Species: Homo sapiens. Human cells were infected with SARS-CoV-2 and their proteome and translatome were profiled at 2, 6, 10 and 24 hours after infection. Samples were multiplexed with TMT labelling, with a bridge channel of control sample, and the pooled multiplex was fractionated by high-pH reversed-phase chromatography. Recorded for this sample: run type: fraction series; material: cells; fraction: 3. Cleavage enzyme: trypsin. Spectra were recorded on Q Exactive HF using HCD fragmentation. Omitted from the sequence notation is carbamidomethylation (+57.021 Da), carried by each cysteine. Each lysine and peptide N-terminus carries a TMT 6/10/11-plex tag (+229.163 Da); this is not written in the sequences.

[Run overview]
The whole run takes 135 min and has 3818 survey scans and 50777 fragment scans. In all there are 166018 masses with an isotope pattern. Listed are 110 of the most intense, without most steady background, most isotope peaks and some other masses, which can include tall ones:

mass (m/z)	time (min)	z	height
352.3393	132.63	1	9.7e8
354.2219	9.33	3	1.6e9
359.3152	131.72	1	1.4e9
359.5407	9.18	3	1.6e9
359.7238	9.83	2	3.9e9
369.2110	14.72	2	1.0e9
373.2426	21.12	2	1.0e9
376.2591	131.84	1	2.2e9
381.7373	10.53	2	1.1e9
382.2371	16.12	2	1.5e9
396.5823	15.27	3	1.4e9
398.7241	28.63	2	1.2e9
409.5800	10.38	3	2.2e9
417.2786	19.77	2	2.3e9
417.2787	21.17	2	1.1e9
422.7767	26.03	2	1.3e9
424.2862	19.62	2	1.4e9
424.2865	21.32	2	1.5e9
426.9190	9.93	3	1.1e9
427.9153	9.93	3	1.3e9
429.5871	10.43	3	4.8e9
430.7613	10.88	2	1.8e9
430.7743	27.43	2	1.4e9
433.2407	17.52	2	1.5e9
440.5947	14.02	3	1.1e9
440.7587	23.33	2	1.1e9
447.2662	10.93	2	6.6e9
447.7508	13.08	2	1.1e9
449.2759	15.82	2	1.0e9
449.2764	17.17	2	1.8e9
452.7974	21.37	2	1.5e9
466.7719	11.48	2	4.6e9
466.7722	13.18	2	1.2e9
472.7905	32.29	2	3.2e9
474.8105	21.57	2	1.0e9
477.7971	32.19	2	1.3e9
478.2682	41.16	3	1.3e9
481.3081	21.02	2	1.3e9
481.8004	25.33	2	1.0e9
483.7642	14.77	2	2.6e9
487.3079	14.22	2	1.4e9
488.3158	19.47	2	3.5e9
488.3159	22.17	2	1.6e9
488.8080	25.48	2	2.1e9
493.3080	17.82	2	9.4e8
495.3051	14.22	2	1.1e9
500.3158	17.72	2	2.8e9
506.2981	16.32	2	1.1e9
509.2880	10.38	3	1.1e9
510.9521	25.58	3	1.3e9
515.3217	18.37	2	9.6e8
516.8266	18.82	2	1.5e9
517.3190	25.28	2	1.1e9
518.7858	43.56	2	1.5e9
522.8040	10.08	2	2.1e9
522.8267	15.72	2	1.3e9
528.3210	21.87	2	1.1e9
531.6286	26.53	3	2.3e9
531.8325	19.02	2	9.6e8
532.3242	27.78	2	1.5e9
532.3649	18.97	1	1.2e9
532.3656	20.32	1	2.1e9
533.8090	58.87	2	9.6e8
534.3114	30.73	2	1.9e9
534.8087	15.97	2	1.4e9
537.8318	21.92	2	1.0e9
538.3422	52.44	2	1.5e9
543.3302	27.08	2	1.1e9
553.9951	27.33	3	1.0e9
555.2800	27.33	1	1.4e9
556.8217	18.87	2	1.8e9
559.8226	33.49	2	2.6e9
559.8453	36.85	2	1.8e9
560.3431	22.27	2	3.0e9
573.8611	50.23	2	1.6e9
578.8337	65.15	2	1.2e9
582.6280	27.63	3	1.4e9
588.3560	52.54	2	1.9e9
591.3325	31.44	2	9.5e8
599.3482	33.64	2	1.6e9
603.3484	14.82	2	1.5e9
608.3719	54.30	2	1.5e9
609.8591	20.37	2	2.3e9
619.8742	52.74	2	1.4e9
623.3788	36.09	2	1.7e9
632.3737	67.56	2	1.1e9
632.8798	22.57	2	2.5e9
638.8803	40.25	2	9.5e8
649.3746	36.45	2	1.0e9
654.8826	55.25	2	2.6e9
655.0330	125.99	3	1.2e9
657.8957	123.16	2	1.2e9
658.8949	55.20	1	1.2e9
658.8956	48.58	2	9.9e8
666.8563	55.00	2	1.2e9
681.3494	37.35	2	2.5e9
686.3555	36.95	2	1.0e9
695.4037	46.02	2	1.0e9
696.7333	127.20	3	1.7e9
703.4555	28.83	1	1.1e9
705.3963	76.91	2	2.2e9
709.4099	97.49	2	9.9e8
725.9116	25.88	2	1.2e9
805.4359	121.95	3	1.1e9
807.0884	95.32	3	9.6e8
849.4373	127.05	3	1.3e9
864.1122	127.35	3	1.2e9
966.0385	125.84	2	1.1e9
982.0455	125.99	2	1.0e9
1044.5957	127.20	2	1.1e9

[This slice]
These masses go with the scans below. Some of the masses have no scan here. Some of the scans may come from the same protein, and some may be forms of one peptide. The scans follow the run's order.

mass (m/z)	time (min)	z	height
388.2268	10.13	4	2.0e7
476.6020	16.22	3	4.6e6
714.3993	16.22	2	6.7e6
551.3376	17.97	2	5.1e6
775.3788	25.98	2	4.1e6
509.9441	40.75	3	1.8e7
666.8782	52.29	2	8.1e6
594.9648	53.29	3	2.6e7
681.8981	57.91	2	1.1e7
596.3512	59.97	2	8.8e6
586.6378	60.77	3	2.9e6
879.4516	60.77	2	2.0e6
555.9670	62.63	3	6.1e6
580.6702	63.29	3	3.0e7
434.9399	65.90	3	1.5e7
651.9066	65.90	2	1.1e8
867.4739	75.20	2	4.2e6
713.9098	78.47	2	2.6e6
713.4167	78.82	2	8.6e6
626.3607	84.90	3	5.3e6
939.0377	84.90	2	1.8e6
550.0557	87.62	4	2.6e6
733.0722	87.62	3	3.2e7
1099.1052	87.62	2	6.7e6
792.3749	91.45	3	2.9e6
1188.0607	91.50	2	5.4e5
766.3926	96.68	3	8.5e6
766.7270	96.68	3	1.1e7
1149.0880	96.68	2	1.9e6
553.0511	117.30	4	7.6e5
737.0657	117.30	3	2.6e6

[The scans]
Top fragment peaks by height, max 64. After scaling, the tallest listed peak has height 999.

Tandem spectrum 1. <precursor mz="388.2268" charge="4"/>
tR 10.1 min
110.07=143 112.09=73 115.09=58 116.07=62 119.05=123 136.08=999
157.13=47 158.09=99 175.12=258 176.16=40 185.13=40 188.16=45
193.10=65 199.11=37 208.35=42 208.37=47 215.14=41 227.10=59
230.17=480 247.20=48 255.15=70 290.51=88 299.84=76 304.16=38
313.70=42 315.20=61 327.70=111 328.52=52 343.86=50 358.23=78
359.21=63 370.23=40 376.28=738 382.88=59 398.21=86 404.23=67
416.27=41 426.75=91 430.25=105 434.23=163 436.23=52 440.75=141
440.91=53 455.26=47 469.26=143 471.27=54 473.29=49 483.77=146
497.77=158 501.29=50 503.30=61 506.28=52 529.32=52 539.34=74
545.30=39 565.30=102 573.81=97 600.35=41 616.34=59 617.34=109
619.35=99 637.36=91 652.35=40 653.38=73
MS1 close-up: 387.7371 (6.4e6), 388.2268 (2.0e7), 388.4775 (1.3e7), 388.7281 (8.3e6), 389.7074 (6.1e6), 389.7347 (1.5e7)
Matched peaks:
136.08 imm Y
376.28 y_1
230.17 intact tag
497.77 b_7-NH3^2+
469.26 b_6-NH3^2+
440.75 b_5-NH3^2+
327.70 b_3-NH3^2+
299.84 b_5^3+
539.34 y_2
653.38 y_4
112.09 imm R-NH3
359.21 b_1
506.28 b_7^2+
Top candidate: ERRPEGGYK
Certainty: 0.95
From: Cadherin-related family member 5 (CDHR5, Q9HBB8)

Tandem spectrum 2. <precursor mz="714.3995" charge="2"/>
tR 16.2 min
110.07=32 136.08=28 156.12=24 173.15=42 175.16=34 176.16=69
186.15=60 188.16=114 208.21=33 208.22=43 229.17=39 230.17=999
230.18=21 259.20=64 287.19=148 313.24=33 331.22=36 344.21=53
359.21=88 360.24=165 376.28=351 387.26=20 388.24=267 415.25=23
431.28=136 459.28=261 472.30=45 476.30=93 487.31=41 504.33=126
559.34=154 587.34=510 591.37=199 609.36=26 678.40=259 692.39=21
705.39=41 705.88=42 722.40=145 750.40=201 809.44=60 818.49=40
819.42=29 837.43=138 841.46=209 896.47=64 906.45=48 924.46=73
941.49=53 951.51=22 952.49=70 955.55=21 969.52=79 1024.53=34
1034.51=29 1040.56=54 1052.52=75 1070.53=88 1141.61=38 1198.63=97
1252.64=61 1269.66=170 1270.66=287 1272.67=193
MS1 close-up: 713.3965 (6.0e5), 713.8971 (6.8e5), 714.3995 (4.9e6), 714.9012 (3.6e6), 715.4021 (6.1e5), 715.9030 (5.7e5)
Matched peaks:
230.17 intact tag
587.34 b_4
376.28 y_1
388.24 b_2
459.28 b_3
678.40 y_4
841.46 y_5
750.40 b_5
591.37 y_3
360.24 a_2
559.34 a_4
287.19 b_1
722.40 a_5
837.43 b_6
431.28 a_3
504.33 y_2
969.52 y_6
1052.52 b_8
924.46 b_7
952.49 y_6-NH3
896.47 a_7
259.20 a_1
809.44 a_6
1040.56 y_7
906.45 b_7-H2O
705.88 precursor-NH3^2+
487.31 y_2-NH3
705.39 precursor-H2O^2+
1141.61 y_8
1024.53 a_8
819.42 b_6-H2O
1034.51 b_8-H2O
136.08 imm Y
951.51 y_6-H2O
Top candidate: GTAQYSSQK
Certainty: 0.99
From: Plakophilin-2 (PKP2, Q99959)

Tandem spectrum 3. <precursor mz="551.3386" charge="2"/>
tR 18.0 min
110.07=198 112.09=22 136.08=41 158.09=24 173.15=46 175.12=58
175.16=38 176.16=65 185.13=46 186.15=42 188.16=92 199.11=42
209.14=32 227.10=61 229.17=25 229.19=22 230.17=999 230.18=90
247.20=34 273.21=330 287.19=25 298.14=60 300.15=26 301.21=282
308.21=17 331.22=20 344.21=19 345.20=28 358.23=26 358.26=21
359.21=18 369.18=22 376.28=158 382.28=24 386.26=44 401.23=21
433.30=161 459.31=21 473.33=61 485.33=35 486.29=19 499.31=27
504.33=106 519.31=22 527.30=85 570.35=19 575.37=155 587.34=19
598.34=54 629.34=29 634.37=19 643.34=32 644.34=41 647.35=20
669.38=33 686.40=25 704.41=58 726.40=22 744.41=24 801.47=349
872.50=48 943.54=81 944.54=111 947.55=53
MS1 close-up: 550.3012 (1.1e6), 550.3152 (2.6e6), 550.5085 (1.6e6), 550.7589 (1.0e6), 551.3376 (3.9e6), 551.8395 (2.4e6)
Matched peaks:
230.17 intact tag
801.47 y_6
273.21 a_1
301.21 b_1
433.30 y_2
376.28 y_1
575.37 y_4
504.33 y_3
527.30 b_3
298.14 internal-PQ[Deamidated]A
704.41 y_5
598.34 b_4
669.38 b_5
499.31 a_3
369.18 internal-PQ[Deamidated]AA
726.40 b_6
358.26 y_1-H2O
401.23 y_6^2+
570.35 a_4
Top candidate: APQ[Deamidated]AAGK
Certainty: 0.99
From: Obg-like ATPase 1 (OLA1, Q9NTK5)

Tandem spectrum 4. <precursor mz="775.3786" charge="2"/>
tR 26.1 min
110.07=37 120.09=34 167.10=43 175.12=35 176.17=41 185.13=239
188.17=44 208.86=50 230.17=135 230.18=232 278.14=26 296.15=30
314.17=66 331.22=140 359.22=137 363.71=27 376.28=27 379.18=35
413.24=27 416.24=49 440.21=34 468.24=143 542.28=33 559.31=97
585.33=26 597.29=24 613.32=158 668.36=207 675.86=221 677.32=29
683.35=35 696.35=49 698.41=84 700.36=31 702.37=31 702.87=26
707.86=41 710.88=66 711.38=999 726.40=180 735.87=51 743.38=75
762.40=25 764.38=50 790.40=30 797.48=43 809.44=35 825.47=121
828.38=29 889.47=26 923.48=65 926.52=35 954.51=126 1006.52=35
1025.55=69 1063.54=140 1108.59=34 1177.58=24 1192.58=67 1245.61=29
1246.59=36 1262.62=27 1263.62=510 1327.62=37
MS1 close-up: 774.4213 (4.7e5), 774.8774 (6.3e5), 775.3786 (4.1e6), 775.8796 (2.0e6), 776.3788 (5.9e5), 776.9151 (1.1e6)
Matched peaks: no ion series assigned
Top candidate: unassigned

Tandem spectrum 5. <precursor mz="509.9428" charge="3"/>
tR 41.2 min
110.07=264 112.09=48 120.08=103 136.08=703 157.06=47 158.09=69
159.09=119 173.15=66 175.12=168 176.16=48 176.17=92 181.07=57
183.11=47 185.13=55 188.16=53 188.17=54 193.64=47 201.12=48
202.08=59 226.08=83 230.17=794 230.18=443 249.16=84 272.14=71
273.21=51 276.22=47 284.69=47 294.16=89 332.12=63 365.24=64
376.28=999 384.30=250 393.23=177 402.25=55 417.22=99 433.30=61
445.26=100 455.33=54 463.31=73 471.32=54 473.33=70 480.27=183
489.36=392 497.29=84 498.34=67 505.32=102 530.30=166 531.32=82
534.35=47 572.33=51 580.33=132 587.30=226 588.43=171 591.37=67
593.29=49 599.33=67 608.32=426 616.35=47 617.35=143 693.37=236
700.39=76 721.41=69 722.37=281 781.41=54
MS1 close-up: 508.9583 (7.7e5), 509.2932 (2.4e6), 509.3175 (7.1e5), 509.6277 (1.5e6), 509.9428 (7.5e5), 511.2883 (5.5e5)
Matched peaks:
230.17 intact tag
136.08 imm Y
608.32 b_3
722.37 b_4
693.37 y_5
480.27 b_2
393.23 b_1
175.12 y_1
530.30 y_4
580.33 a_3
417.22 y_3
272.14 y_2-NH3
158.09 y_1-NH3
365.24 a_1
112.09 imm R-NH3
Top candidate: YSQNIYIQNR
Certainty: 0.99
From: Plakophilin-2 (PKP2, Q99959)

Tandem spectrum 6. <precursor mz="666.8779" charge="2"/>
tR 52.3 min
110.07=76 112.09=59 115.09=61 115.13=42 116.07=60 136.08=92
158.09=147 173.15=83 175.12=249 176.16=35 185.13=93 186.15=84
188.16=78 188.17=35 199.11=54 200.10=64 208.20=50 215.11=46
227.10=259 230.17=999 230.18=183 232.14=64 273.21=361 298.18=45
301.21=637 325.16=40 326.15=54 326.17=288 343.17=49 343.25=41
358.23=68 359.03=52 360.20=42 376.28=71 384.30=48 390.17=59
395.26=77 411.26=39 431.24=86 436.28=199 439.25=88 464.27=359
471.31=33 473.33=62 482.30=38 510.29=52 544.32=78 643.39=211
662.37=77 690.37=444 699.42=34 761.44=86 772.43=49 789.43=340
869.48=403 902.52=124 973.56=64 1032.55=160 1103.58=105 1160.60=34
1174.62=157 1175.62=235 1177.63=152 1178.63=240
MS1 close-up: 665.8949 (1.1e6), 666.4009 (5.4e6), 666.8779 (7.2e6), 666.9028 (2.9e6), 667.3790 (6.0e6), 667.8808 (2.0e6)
Matched peaks:
230.17 intact tag
301.21 b_1
690.37 b_4
869.48 y_8
273.21 a_1
464.27 b_2
789.43 b_5
326.17 internal-PEV
227.10 internal-PE
175.12 y_1
643.39 y_6
436.28 a_2
1032.55 y_9
158.09 y_1-NH3
902.52 b_6
185.13 internal-LA
136.08 imm Y
439.25 internal-PEVL
431.24 y_4
761.44 a_5
544.32 y_5
662.37 a_4
973.56 b_7
200.10 internal-AQ
232.14 y_2
112.09 imm R-NH3
390.17 internal-YPE
199.11 internal-PE-CO
510.29 internal-PEVLA
343.17 y_3-NH3
772.43 y_7
215.11 y_2-NH3
360.20 y_3
Top candidate: AYPEVLAQGR
Certainty: 0.99
From: GH3 domain-containing protein (GHDC, Q8N2G8)

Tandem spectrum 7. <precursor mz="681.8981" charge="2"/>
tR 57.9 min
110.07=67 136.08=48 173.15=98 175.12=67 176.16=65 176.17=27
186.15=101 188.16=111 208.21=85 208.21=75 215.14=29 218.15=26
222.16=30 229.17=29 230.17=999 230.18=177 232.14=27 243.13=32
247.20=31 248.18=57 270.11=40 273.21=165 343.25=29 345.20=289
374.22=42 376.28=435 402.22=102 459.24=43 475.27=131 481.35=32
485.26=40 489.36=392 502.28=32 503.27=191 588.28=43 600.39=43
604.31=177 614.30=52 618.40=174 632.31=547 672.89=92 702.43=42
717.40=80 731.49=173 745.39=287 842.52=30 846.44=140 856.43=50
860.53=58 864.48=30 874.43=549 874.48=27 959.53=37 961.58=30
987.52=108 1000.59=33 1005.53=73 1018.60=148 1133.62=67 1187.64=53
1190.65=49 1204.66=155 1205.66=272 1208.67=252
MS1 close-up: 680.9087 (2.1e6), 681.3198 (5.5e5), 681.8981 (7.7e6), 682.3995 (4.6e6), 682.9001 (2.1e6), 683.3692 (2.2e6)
Matched peaks:
230.17 intact tag
874.43 b_6
632.31 b_4
376.28 y_1
489.36 y_2
345.20 b_1
745.39 b_5
503.27 b_3
604.31 a_4
618.40 y_3
731.49 y_4
1018.60 y_7
846.44 a_6
475.27 a_3
987.52 b_7
402.22 b_2
672.89 precursor-H2O^2+
717.40 a_5
860.53 y_5
614.30 b_4-H2O
856.43 b_6-H2O
600.39 y_3-H2O
374.22 a_2
485.26 b_3-H2O
959.53 a_7
1000.59 y_7-H2O
243.13 internal-EL
842.52 y_5-H2O
961.58 y_6
215.14 internal-EL-CO
Top candidate: DGTELELK
Certainty: 0.99
From: Delta(14)-sterol reductase LBR (LBR, Q14739)

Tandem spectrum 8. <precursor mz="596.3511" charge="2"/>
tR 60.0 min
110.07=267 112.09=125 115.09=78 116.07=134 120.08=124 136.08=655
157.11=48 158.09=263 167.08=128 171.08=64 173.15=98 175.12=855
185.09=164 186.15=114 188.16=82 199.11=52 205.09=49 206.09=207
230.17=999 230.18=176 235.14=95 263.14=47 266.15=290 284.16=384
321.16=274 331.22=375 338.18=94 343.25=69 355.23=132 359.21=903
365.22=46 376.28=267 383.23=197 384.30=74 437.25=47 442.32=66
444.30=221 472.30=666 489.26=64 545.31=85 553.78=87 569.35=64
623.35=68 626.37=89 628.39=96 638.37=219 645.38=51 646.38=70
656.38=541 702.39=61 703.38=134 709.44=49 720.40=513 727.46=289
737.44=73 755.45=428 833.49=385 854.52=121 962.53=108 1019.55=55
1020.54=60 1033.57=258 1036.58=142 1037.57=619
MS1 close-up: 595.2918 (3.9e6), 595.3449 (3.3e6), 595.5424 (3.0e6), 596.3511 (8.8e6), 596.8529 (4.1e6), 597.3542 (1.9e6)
Matched peaks:
230.17 intact tag
359.21 b_1
175.12 y_1
472.30 b_2
136.08 imm Y
656.38 b_4
720.40 y_6
755.45 b_5
833.49 y_7
284.16 internal-PSV
331.22 a_1
266.15 internal-PSV-H2O
727.46 a_5
321.16 y_2-NH3
158.09 y_1-NH3
444.30 a_2
638.37 b_4-H2O
383.23 internal-PSVV
185.09 internal-PS
703.38 y_6-NH3
167.08 internal-PS-H2O
112.09 imm R-NH3
854.52 b_6
628.39 a_4
235.14 internal-VY-CO
338.18 y_2
737.44 b_5-H2O
623.35 y_5
569.35 b_3
702.39 y_6-H2O
157.11 y_1-H2O
263.14 internal-VY
437.25 y_3
Top candidate: EIPSVVYR
Certainty: 0.99
From: Leucine-rich repeat protein SHOC-2 (SHOC2, Q9UQ13)

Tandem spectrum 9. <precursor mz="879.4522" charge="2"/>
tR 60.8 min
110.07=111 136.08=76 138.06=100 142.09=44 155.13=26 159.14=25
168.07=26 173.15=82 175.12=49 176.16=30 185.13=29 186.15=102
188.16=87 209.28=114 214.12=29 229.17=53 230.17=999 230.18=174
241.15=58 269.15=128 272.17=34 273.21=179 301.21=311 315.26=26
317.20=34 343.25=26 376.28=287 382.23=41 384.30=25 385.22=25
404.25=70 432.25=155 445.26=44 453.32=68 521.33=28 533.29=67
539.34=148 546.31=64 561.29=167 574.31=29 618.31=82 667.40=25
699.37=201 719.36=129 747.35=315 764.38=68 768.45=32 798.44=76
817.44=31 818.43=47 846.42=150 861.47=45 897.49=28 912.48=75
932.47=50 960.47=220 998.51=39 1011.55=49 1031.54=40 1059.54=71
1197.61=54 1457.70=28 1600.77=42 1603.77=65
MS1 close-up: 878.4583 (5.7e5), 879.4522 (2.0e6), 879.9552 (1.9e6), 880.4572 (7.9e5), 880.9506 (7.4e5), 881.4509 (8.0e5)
Matched peaks:
230.17 intact tag
747.35 b_5
301.21 b_1
376.28 y_1
960.47 b_7
699.37 y_3
273.21 a_1
561.29 b_3
432.25 b_2
846.42 b_6
539.34 y_2
719.36 a_5
618.31 b_4
136.08 imm Y
798.44 y_4
912.48 y_5
1059.54 b_8
404.25 a_2
533.29 a_3
1197.61 y_8
932.47 a_7
1011.55 y_6
818.43 a_6
1031.54 a_8
214.12 internal-VN
521.33 y_2-H2O
1457.70 y_10
Top candidate: AMEGEVNVCYK
Certainty: 0.99
From: THO complex subunit 5 (THOC5, Q13769)

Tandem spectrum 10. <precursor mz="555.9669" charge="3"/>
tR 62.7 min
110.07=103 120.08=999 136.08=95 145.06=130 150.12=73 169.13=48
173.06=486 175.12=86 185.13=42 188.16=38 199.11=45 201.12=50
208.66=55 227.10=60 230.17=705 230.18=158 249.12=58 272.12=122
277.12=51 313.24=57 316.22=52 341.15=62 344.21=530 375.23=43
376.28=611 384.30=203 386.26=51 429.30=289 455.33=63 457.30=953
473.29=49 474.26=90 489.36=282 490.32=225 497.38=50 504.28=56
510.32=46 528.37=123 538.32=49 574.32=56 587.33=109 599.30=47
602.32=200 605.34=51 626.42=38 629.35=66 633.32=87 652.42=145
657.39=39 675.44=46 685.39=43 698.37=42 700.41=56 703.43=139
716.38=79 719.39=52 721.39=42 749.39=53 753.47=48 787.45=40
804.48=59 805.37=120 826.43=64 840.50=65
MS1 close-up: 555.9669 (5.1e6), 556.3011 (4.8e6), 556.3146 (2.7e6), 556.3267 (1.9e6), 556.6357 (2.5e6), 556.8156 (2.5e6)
Matched peaks:
120.08 imm F
457.30 b_2
230.17 intact tag
376.28 y_1
344.21 b_1
429.30 a_2
490.32 y_2
703.43 b_4
528.37 a_3
587.33 y_3-H2O
249.12 internal-FE-CO
719.39 y_4
316.22 a_1
277.12 internal-FE
605.34 y_3
473.29 y_2-NH3
675.44 a_4
Top candidate: NLVFEDNDNK
Certainty: 0.99
From: Plakophilin-2 (PKP2, Q99959)

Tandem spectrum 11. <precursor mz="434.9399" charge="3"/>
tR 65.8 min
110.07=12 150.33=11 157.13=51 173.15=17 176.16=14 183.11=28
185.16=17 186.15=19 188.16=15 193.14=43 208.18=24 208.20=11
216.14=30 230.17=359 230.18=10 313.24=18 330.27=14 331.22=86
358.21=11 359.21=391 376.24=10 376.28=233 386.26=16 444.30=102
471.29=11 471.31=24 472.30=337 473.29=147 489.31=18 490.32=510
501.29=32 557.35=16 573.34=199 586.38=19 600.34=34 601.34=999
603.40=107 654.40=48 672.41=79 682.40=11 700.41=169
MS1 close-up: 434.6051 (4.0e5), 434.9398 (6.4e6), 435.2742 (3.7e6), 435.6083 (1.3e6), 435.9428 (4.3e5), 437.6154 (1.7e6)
Matched peaks:
601.34 b_3
490.32 y_2
359.21 b_1
230.17 intact tag
472.30 b_2
376.28 y_1
573.34 a_3
700.41 b_4
473.29 y_2-NH3
603.40 y_3
444.30 a_2
331.22 a_1
672.41 a_4
586.38 y_3-NH3
682.40 b_4-H2O
Top candidate: EIEVLNK
Certainty: 0.98
From: Obg-like ATPase 1 (OLA1, Q9NTK5)

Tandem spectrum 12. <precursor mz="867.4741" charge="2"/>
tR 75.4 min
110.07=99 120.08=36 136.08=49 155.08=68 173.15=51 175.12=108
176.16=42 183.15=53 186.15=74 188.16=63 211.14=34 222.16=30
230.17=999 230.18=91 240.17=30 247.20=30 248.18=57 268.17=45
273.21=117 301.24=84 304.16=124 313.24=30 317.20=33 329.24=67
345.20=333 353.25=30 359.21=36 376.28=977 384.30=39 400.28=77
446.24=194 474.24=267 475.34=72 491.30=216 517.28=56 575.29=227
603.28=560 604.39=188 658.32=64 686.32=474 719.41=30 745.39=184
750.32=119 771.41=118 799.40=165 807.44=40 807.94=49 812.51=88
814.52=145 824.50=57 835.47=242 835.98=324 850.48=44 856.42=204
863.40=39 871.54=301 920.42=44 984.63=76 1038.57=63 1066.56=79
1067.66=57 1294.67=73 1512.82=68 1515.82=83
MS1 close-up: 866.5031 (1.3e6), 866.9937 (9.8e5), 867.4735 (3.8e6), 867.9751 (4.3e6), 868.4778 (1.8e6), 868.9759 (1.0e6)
Matched peaks:
230.17 intact tag
376.28 y_1
603.28 b_3
686.32 b_4-CH4SO
345.20 b_1
835.98 precursor-CH4SO^2+ isotope
871.54 y_6
474.24 b_2
835.47 precursor-CH4SO^2+
575.29 a_3
491.30 y_2
856.42 b_6-CH4SO
446.24 a_2
604.39 y_3
799.40 b_5-CH4SO
814.52 y_5
750.32 b_4
1066.56 b_8-CH4SO
984.63 y_7
1294.67 b_10-CH4SO
155.08 internal-GP
1067.66 y_8-CH4SO
183.15 internal-PI-CO
268.17 internal-IGP
920.42 b_6
863.40 b_5
211.14 internal-PI
317.20 a_1
Top candidate: DEEM[Oxidation]IGPIIDK
Certainty: 0.99
From: Obg-like ATPase 1 (OLA1, Q9NTK5)

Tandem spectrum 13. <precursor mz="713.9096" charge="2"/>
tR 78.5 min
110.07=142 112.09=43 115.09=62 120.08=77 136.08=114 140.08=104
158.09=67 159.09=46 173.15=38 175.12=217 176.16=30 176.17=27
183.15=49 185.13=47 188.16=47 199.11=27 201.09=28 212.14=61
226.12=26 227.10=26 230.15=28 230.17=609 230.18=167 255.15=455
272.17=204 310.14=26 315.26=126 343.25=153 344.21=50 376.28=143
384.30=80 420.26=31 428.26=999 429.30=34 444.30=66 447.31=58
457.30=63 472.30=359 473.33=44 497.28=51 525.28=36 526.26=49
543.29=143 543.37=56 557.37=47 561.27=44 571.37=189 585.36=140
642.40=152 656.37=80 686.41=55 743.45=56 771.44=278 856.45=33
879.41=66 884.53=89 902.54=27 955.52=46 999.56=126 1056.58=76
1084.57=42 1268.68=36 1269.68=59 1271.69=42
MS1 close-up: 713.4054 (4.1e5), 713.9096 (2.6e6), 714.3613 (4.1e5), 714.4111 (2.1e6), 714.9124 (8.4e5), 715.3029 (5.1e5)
Matched peaks:
428.26 y_4
230.17 intact tag
255.15 y_2-NH3
472.30 b_2
771.44 b_5
175.12 y_1
272.17 y_2
571.37 b_3
343.25 b_1
642.40 b_4
543.29 y_5
999.56 b_7
315.26 a_1
884.53 b_6
656.37 y_6
1056.58 b_8
158.09 y_1-NH3
444.30 a_2
543.37 a_3
743.45 a_5
526.26 y_5-NH3
955.52 y_9
112.09 imm R-NH3
1084.57 y_10
856.45 y_8
201.09 internal-AE
Top candidate: LEVAELN[Deamidated]GVPR
Certainty: 0.99
From: Plakophilin-2 (PKP2, Q99959)

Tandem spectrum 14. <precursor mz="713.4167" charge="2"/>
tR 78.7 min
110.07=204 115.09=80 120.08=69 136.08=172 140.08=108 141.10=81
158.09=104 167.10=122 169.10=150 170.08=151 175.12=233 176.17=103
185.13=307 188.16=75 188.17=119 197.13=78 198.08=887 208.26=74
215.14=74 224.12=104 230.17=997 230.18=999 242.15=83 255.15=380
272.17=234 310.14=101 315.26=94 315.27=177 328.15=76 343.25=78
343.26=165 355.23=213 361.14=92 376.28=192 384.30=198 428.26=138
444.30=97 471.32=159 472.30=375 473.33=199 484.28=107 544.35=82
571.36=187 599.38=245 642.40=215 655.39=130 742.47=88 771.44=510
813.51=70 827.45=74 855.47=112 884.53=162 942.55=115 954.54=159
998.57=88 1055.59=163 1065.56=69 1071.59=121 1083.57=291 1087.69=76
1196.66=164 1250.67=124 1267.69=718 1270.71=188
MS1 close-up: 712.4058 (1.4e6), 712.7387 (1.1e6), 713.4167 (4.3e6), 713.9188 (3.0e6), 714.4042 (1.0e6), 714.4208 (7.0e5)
Against scan 13, this peptide measures about 0.99 Da lighter. The peaks in common include scan 13's b_2, b_3, b_4, b_5, b_6, y_1, y_2 and y_4. Moved by the same mass: scan 13's b_7 to 998.57, b_8 to 1055.59, y_6 to 655.39, y_8 to 855.47, y_9 to 954.54.
Matched peaks:
230.17 intact tag
771.44 b_5
255.15 y_2-NH3
472.30 b_2
1083.57 y_10
272.17 y_2
175.12 y_1
642.40 b_4
571.36 b_3
1055.59 b_8
884.53 b_6
954.54 y_9
428.26 y_4
655.39 y_6
855.47 y_8
158.09 y_1-NH3
444.30 a_2
315.26 a_1
998.57 b_7
343.25 b_1
1065.56 y_10-H2O
Top candidate: LEVAELNGVPR
Certainty: 0.99
From: Plakophilin-2 (PKP2, Q99959)

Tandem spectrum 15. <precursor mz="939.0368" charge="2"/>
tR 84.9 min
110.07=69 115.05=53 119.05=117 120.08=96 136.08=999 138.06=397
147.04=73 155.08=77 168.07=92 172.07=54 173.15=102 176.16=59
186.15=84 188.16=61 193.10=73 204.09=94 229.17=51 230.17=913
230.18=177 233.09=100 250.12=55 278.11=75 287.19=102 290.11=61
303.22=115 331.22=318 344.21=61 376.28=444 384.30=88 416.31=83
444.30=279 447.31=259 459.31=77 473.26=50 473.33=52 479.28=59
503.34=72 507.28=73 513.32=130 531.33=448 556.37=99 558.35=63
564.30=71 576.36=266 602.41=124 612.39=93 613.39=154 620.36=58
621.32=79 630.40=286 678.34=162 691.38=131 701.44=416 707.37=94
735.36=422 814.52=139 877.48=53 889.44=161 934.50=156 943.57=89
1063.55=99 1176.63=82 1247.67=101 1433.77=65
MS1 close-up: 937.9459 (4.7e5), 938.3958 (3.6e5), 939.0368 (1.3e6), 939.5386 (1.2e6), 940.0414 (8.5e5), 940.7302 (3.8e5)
Matched peaks:
230.17 intact tag
531.33 b_3
376.28 y_1
701.44 b_5
331.22 b_1
630.40 b_4
444.30 b_2
576.36 y_3
447.31 y_2
934.50 y_7
814.52 b_6
691.38 y_4
513.32 b_3-H2O
602.41 a_4
303.22 a_1
1247.67 y_10
1063.55 y_8
612.39 b_4-H2O
943.57 b_7
416.31 a_2
1176.63 y_9
503.34 a_3
1433.77 y_12
558.35 y_3-H2O
877.48 y_6
Top candidate: TLSVAIEGSVDEAK
Certainty: 0.99
From: THO complex subunit 5 (THOC5, Q13769)

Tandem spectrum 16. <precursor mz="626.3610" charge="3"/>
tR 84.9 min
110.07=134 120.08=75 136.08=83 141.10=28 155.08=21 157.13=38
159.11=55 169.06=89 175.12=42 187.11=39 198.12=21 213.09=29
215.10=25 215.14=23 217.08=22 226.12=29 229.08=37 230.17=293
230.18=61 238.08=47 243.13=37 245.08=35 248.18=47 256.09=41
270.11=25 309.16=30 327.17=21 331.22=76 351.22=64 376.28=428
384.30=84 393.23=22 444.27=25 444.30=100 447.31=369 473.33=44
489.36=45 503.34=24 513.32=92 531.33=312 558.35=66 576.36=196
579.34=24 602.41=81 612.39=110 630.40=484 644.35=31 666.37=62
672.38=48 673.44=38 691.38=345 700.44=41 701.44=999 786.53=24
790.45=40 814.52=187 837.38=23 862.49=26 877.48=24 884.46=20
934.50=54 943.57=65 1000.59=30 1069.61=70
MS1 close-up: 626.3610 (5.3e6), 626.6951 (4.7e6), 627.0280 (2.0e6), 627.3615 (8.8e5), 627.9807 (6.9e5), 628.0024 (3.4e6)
The same neutral mass as scan 15, at another charge and at about the same time. Recurring here: that scan's b_6, b_7, y_1, y_2, y_3, y_4, y_6 and y_7.
Matched peaks:
701.44 b_5
630.40 b_4
376.28 y_1
447.31 y_2
691.38 y_4
531.33 b_3
230.17 intact tag
576.36 y_3
814.52 b_6
612.39 b_4-H2O
444.30 b_2
513.32 b_3-H2O
602.41 a_4
331.22 b_1
1069.61 b_9-H2O
558.35 y_3-H2O
943.57 b_7
159.11 internal-SV-CO
934.50 y_7
790.45 y_5
187.11 internal-SV
673.44 a_5
243.13 internal-IE
245.08 internal-DE
1000.59 b_8
215.10 internal-VD
503.34 a_3
877.48 y_6
786.53 a_6
215.14 internal-IE-CO
217.08 internal-DE-CO
Top candidate: TLSVAIEGSVDEAK
Certainty: 0.99
From: THO complex subunit 5 (THOC5, Q13769)

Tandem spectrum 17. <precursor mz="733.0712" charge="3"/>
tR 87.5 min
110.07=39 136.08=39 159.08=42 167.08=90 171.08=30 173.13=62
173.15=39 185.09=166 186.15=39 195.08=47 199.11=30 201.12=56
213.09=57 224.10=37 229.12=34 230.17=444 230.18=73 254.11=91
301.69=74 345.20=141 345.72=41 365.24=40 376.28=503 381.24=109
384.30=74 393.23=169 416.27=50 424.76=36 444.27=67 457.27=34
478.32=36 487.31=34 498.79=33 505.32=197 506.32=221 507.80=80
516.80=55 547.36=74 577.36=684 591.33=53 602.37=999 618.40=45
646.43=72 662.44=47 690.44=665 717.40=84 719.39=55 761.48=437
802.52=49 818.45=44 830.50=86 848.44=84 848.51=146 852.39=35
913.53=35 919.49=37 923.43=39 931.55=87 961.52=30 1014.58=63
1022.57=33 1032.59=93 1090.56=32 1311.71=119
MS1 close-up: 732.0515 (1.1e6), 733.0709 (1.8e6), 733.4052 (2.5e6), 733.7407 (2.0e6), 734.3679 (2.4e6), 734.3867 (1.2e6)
Matched peaks:
602.37 y_3
577.36 b_3
690.44 b_4
376.28 y_1
230.17 intact tag
761.48 b_5
506.32 b_2
505.32 y_2
393.23 b_1
185.09 internal-DP-CO
848.51 b_6
1032.59 b_8-H2O
931.55 b_7-H2O
830.50 b_6-H2O
717.40 y_4
301.69 y_3^2+
173.13 internal-TV-CO
213.09 internal-DP
201.12 internal-TV
662.44 a_4
818.45 y_5
159.08 internal-AS
365.24 a_1
136.08 imm Y
919.49 y_6
478.32 a_2
487.31 y_2-H2O
229.12 internal-VE
Top candidate: YIAIASTTVETTDPEK
Certainty: 0.99
From: Rab GDP dissociation inhibitor alpha (GDI1, P31150)

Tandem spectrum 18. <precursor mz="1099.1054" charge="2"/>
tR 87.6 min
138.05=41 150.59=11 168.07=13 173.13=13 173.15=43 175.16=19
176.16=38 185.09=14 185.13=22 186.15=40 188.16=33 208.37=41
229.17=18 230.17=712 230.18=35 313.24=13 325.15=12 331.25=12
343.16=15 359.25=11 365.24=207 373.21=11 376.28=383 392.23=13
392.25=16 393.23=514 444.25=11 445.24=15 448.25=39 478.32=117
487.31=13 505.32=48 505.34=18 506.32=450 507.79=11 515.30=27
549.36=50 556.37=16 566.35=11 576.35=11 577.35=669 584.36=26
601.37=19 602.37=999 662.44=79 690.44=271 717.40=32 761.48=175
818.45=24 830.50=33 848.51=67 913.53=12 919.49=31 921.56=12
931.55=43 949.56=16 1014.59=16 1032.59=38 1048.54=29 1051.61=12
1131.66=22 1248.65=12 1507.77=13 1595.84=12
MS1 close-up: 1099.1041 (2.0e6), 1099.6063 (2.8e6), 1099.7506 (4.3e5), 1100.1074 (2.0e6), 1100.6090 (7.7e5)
Same neutral mass as scan 17, at another charge and at about the same time. The peaks in common include that scan's b_5, b_6, y_1, y_2, y_3, y_4, y_5 and y_6.
Matched peaks:
602.37 y_3
230.17 intact tag
577.35 b_3
393.23 b_1
506.32 b_2
376.28 y_1
690.44 b_4
365.24 a_1
761.48 b_5
478.32 a_2
662.44 a_4
848.51 b_6
549.36 a_3
505.32 y_2
931.55 b_7-H2O
1032.59 b_8-H2O
830.50 b_6-H2O
717.40 y_4
919.49 y_6
1048.54 y_7
584.36 y_3-H2O
818.45 y_5
185.13 internal-IA
1131.66 b_9-H2O
949.56 b_7
1507.77 y_12
487.31 y_2-H2O
921.56 a_7
1595.84 b_13
1248.65 y_9
359.25 y_1-NH3
373.21 internal-IAST
Top candidate: YIAIASTTVETTDPEK
Certainty: 0.99
From: Rab GDP dissociation inhibitor alpha (GDI1, P31150)

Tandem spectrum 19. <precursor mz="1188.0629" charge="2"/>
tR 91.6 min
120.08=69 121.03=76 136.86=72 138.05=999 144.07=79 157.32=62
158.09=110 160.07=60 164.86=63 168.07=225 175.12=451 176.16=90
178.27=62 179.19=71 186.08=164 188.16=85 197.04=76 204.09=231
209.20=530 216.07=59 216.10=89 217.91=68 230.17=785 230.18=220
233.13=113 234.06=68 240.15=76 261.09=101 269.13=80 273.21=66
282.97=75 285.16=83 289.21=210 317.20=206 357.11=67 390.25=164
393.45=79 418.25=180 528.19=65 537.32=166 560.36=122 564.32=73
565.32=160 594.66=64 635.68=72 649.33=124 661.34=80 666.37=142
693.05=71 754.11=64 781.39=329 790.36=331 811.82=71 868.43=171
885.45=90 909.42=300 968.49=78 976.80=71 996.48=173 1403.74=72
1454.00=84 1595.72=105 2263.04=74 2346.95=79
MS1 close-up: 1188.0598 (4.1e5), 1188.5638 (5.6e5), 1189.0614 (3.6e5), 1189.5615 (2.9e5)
Matched peaks:
230.17 intact tag
175.12 y_1
781.39 b_5
909.42 y_7
289.21 a_1
317.20 b_1
418.25 b_2
996.48 b_7
868.43 b_6
537.32 a_3
390.25 a_2
565.32 b_3
666.37 b_4
649.33 y_5
158.09 y_1-NH3
285.16 internal-LGN
968.49 a_7
120.08 imm F
Top candidate: STFTDSQLGNADMEMTLER
Certainty: 0.99
From: Plakophilin-2 (PKP2, Q99959)

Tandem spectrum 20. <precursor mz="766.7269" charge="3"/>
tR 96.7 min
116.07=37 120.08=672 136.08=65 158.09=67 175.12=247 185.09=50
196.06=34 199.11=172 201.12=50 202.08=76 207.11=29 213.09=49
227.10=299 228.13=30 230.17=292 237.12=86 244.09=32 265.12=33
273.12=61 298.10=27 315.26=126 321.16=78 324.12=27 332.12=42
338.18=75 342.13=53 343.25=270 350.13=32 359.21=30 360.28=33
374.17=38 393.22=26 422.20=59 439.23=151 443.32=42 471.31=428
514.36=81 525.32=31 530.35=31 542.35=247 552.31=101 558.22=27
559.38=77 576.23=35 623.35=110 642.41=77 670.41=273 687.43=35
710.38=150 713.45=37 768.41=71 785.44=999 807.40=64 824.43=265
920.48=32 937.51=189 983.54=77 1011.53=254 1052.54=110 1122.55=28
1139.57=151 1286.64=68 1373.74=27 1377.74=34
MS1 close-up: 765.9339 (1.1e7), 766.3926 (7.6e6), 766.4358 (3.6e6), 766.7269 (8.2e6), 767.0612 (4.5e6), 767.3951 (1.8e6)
Matched peaks:
785.44 b_5
120.08 imm F
471.31 b_2
227.10 internal-PE
230.17 intact tag
670.41 b_4
343.25 b_1
824.43 y_7
1011.53 b_7
542.35 b_3
175.12 y_1
937.51 y_8
199.11 internal-PE-CO
439.23 y_3
1139.57 y_10
710.38 y_6
315.26 a_1
623.35 y_5
1052.54 y_9
552.31 y_4
237.12 internal-TY-CO
514.36 a_3
321.16 y_2-NH3
642.41 a_4
983.54 a_7
202.08 internal-NS
338.18 y_2
768.41 b_5-NH3
1286.64 y_11
158.09 y_1-NH3
136.08 imm Y
807.40 y_7-NH3
273.12 internal-NSA
422.20 y_3-NH3
342.13 internal-DPE
185.09 internal-DP-CO
213.09 internal-DP
332.12 internal-FSD-H2O
443.32 a_2
374.17 internal-PEF
576.23 internal-PEFSD
265.12 internal-TY
244.09 internal-QD
350.13 internal-FSD
920.48 y_8-NH3
525.32 b_3-NH3
228.13 internal-LN
1122.55 y_10-NH3
324.12 internal-DPE-H2O
Top candidate: IQAQDPEFSDLNSAITYR via the M+1 peak
Certainty: 0.99
From: Cadherin-related family member 5 (CDHR5, Q9HBB8)

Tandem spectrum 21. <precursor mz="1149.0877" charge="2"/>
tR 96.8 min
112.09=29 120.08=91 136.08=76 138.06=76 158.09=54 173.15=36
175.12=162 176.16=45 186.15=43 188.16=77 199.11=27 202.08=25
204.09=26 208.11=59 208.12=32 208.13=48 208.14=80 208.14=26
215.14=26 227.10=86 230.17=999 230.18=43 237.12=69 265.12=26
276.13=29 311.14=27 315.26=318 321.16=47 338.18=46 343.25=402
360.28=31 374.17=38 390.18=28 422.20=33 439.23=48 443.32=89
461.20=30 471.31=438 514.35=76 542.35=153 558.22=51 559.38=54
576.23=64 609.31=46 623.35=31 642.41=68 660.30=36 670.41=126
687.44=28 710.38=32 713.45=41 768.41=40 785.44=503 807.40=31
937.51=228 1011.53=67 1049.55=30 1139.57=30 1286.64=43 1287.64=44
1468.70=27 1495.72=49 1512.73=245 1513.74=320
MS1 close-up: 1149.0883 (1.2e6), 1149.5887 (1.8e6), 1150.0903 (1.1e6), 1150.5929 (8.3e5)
Matched peaks:
230.17 intact tag
785.44 b_5
471.31 b_2
343.25 b_1
1513.74 y_13 isotope
315.26 a_1
1512.73 y_13
937.51 y_8
175.12 y_1
542.35 b_3
670.41 b_4
120.08 imm F
443.32 a_2
227.10 internal-PE
514.35 a_3
136.08 imm Y
237.12 internal-TY-CO
642.41 a_4
1011.53 b_7
576.23 internal-PEFSD
158.09 y_1-NH3
1495.72 y_13-NH3
439.23 y_3
321.16 y_2-NH3
338.18 y_2
1287.64 y_11 isotope
1286.64 y_11
768.41 b_5-NH3
374.17 internal-PEF
422.20 y_3-NH3
710.38 y_6
623.35 y_5
807.40 y_7-NH3
1139.57 y_10
461.20 internal-PEFS
112.09 imm R-NH3
199.11 internal-PE-CO
265.12 internal-TY
215.14 internal-IT
202.08 internal-NS
Top candidate: IQAQDPEFSDLNSAITYR
Certainty: 0.99
From: Cadherin-related family member 5 (CDHR5, Q9HBB8)

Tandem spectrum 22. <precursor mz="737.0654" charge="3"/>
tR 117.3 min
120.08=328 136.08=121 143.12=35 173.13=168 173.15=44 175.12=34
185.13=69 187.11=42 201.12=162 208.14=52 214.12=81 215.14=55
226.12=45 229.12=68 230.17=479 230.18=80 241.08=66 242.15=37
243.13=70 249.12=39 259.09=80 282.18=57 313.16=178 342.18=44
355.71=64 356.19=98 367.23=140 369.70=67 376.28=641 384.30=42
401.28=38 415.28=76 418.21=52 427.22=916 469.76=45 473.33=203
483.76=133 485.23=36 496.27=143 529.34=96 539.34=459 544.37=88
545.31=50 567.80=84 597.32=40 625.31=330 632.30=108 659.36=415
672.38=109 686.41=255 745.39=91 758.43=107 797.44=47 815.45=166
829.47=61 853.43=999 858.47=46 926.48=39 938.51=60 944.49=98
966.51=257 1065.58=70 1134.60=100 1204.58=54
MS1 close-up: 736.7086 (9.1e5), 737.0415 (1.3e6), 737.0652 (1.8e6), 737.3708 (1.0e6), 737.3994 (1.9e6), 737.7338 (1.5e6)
Matched peaks:
853.43 b_5
427.22 b_5^2+
376.28 y_1
230.17 intact tag
539.34 y_2
625.31 b_3
120.08 imm F
966.51 b_6
686.41 y_3
313.16 b_3^2+
173.13 internal-SL-CO
815.45 y_4
201.12 internal-SL
496.27 b_2
367.23 b_1
483.76 b_6^2+
136.08 imm Y
1134.60 b_8-H2O
944.49 y_5
567.80 b_8-H2O^2+
259.09 internal-EE
1065.58 b_7
243.13 internal-EI
229.12 internal-ID
369.70 b_4^2+
241.08 internal-EE-H2O
938.51 a_6
215.14 internal-EI-CO
418.21 b_5-H2O^2+
797.44 y_4-H2O
187.11 internal-VS
597.32 a_3
926.48 y_5-H2O
Top candidate: HEEIDLVSLEEFYK
Certainty: 0.99
From: THO complex subunit 5 (THOC5, Q13769)

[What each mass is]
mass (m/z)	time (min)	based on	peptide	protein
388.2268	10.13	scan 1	ERRPEGGYK	CDHR5
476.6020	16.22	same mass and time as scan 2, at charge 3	GTAQYSSQK	PKP2
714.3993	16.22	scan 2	GTAQYSSQK	PKP2
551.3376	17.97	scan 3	APQ[Deamidated]AAGK	OLA1
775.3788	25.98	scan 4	unknown	-
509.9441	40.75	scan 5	YSQNIYIQNR	PKP2
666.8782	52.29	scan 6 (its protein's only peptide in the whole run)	AYPEVLAQGR	GHDC (rests on one peptide)
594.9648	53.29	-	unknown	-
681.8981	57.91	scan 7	DGTELELK	LBR
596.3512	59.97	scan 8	EIPSVVYR	SHOC2
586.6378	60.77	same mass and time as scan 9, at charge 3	AMEGEVNVCYK	THOC5
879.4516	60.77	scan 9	AMEGEVNVCYK	THOC5
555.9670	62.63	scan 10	NLVFEDNDNK	PKP2
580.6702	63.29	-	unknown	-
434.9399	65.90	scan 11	EIEVLNK	OLA1
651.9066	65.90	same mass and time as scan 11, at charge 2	EIEVLNK	OLA1
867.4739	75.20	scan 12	DEEM[Oxidation]IGPIIDK	OLA1
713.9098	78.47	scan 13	LEVAELN[Deamidated]GVPR	PKP2
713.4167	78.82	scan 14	LEVAELNGVPR	PKP2
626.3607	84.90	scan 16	TLSVAIEGSVDEAK	THOC5
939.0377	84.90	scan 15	TLSVAIEGSVDEAK	THOC5
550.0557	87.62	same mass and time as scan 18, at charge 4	YIAIASTTVETTDPEK	GDI1
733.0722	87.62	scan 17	YIAIASTTVETTDPEK	GDI1
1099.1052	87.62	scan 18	YIAIASTTVETTDPEK	GDI1
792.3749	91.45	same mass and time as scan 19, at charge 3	STFTDSQLGNADMEMTLER	PKP2
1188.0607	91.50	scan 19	STFTDSQLGNADMEMTLER	PKP2
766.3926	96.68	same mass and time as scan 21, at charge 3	IQAQDPEFSDLNSAITYR	CDHR5
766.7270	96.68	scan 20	IQAQDPEFSDLNSAITYR via the M+1 peak	CDHR5
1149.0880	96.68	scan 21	IQAQDPEFSDLNSAITYR	CDHR5
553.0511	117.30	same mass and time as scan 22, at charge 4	HEEIDLVSLEEFYK	THOC5
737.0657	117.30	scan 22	HEEIDLVSLEEFYK	THOC5

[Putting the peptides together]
- Scans 1, 20 and 21: 2 peptides of Cadherin-related family member 5 (CDHR5, Q9HBB8). These scans cover residues 385-402 and 781-789 of its 845 residues.
- Scans 2, 5, 10, 13, 14 and 19: 5 peptides of Plakophilin-2 (PKP2, Q99959). These scans cover residues 126-134, 337-355, 421-441 and 626-635 of its 881 residues.
- Scans 3, 11 and 12: 3 peptides of Obg-like ATPase 1 (OLA1, Q9NTK5). These scans cover residues 156-166, 210-216 and 327-333 of its 396 residues.
- Scans 9, 15, 16 and 22: 3 peptides of THO complex subunit 5 (THOC5, Q13769). These scans cover residues 154-167, 285-298 and 600-610 of its 683 residues.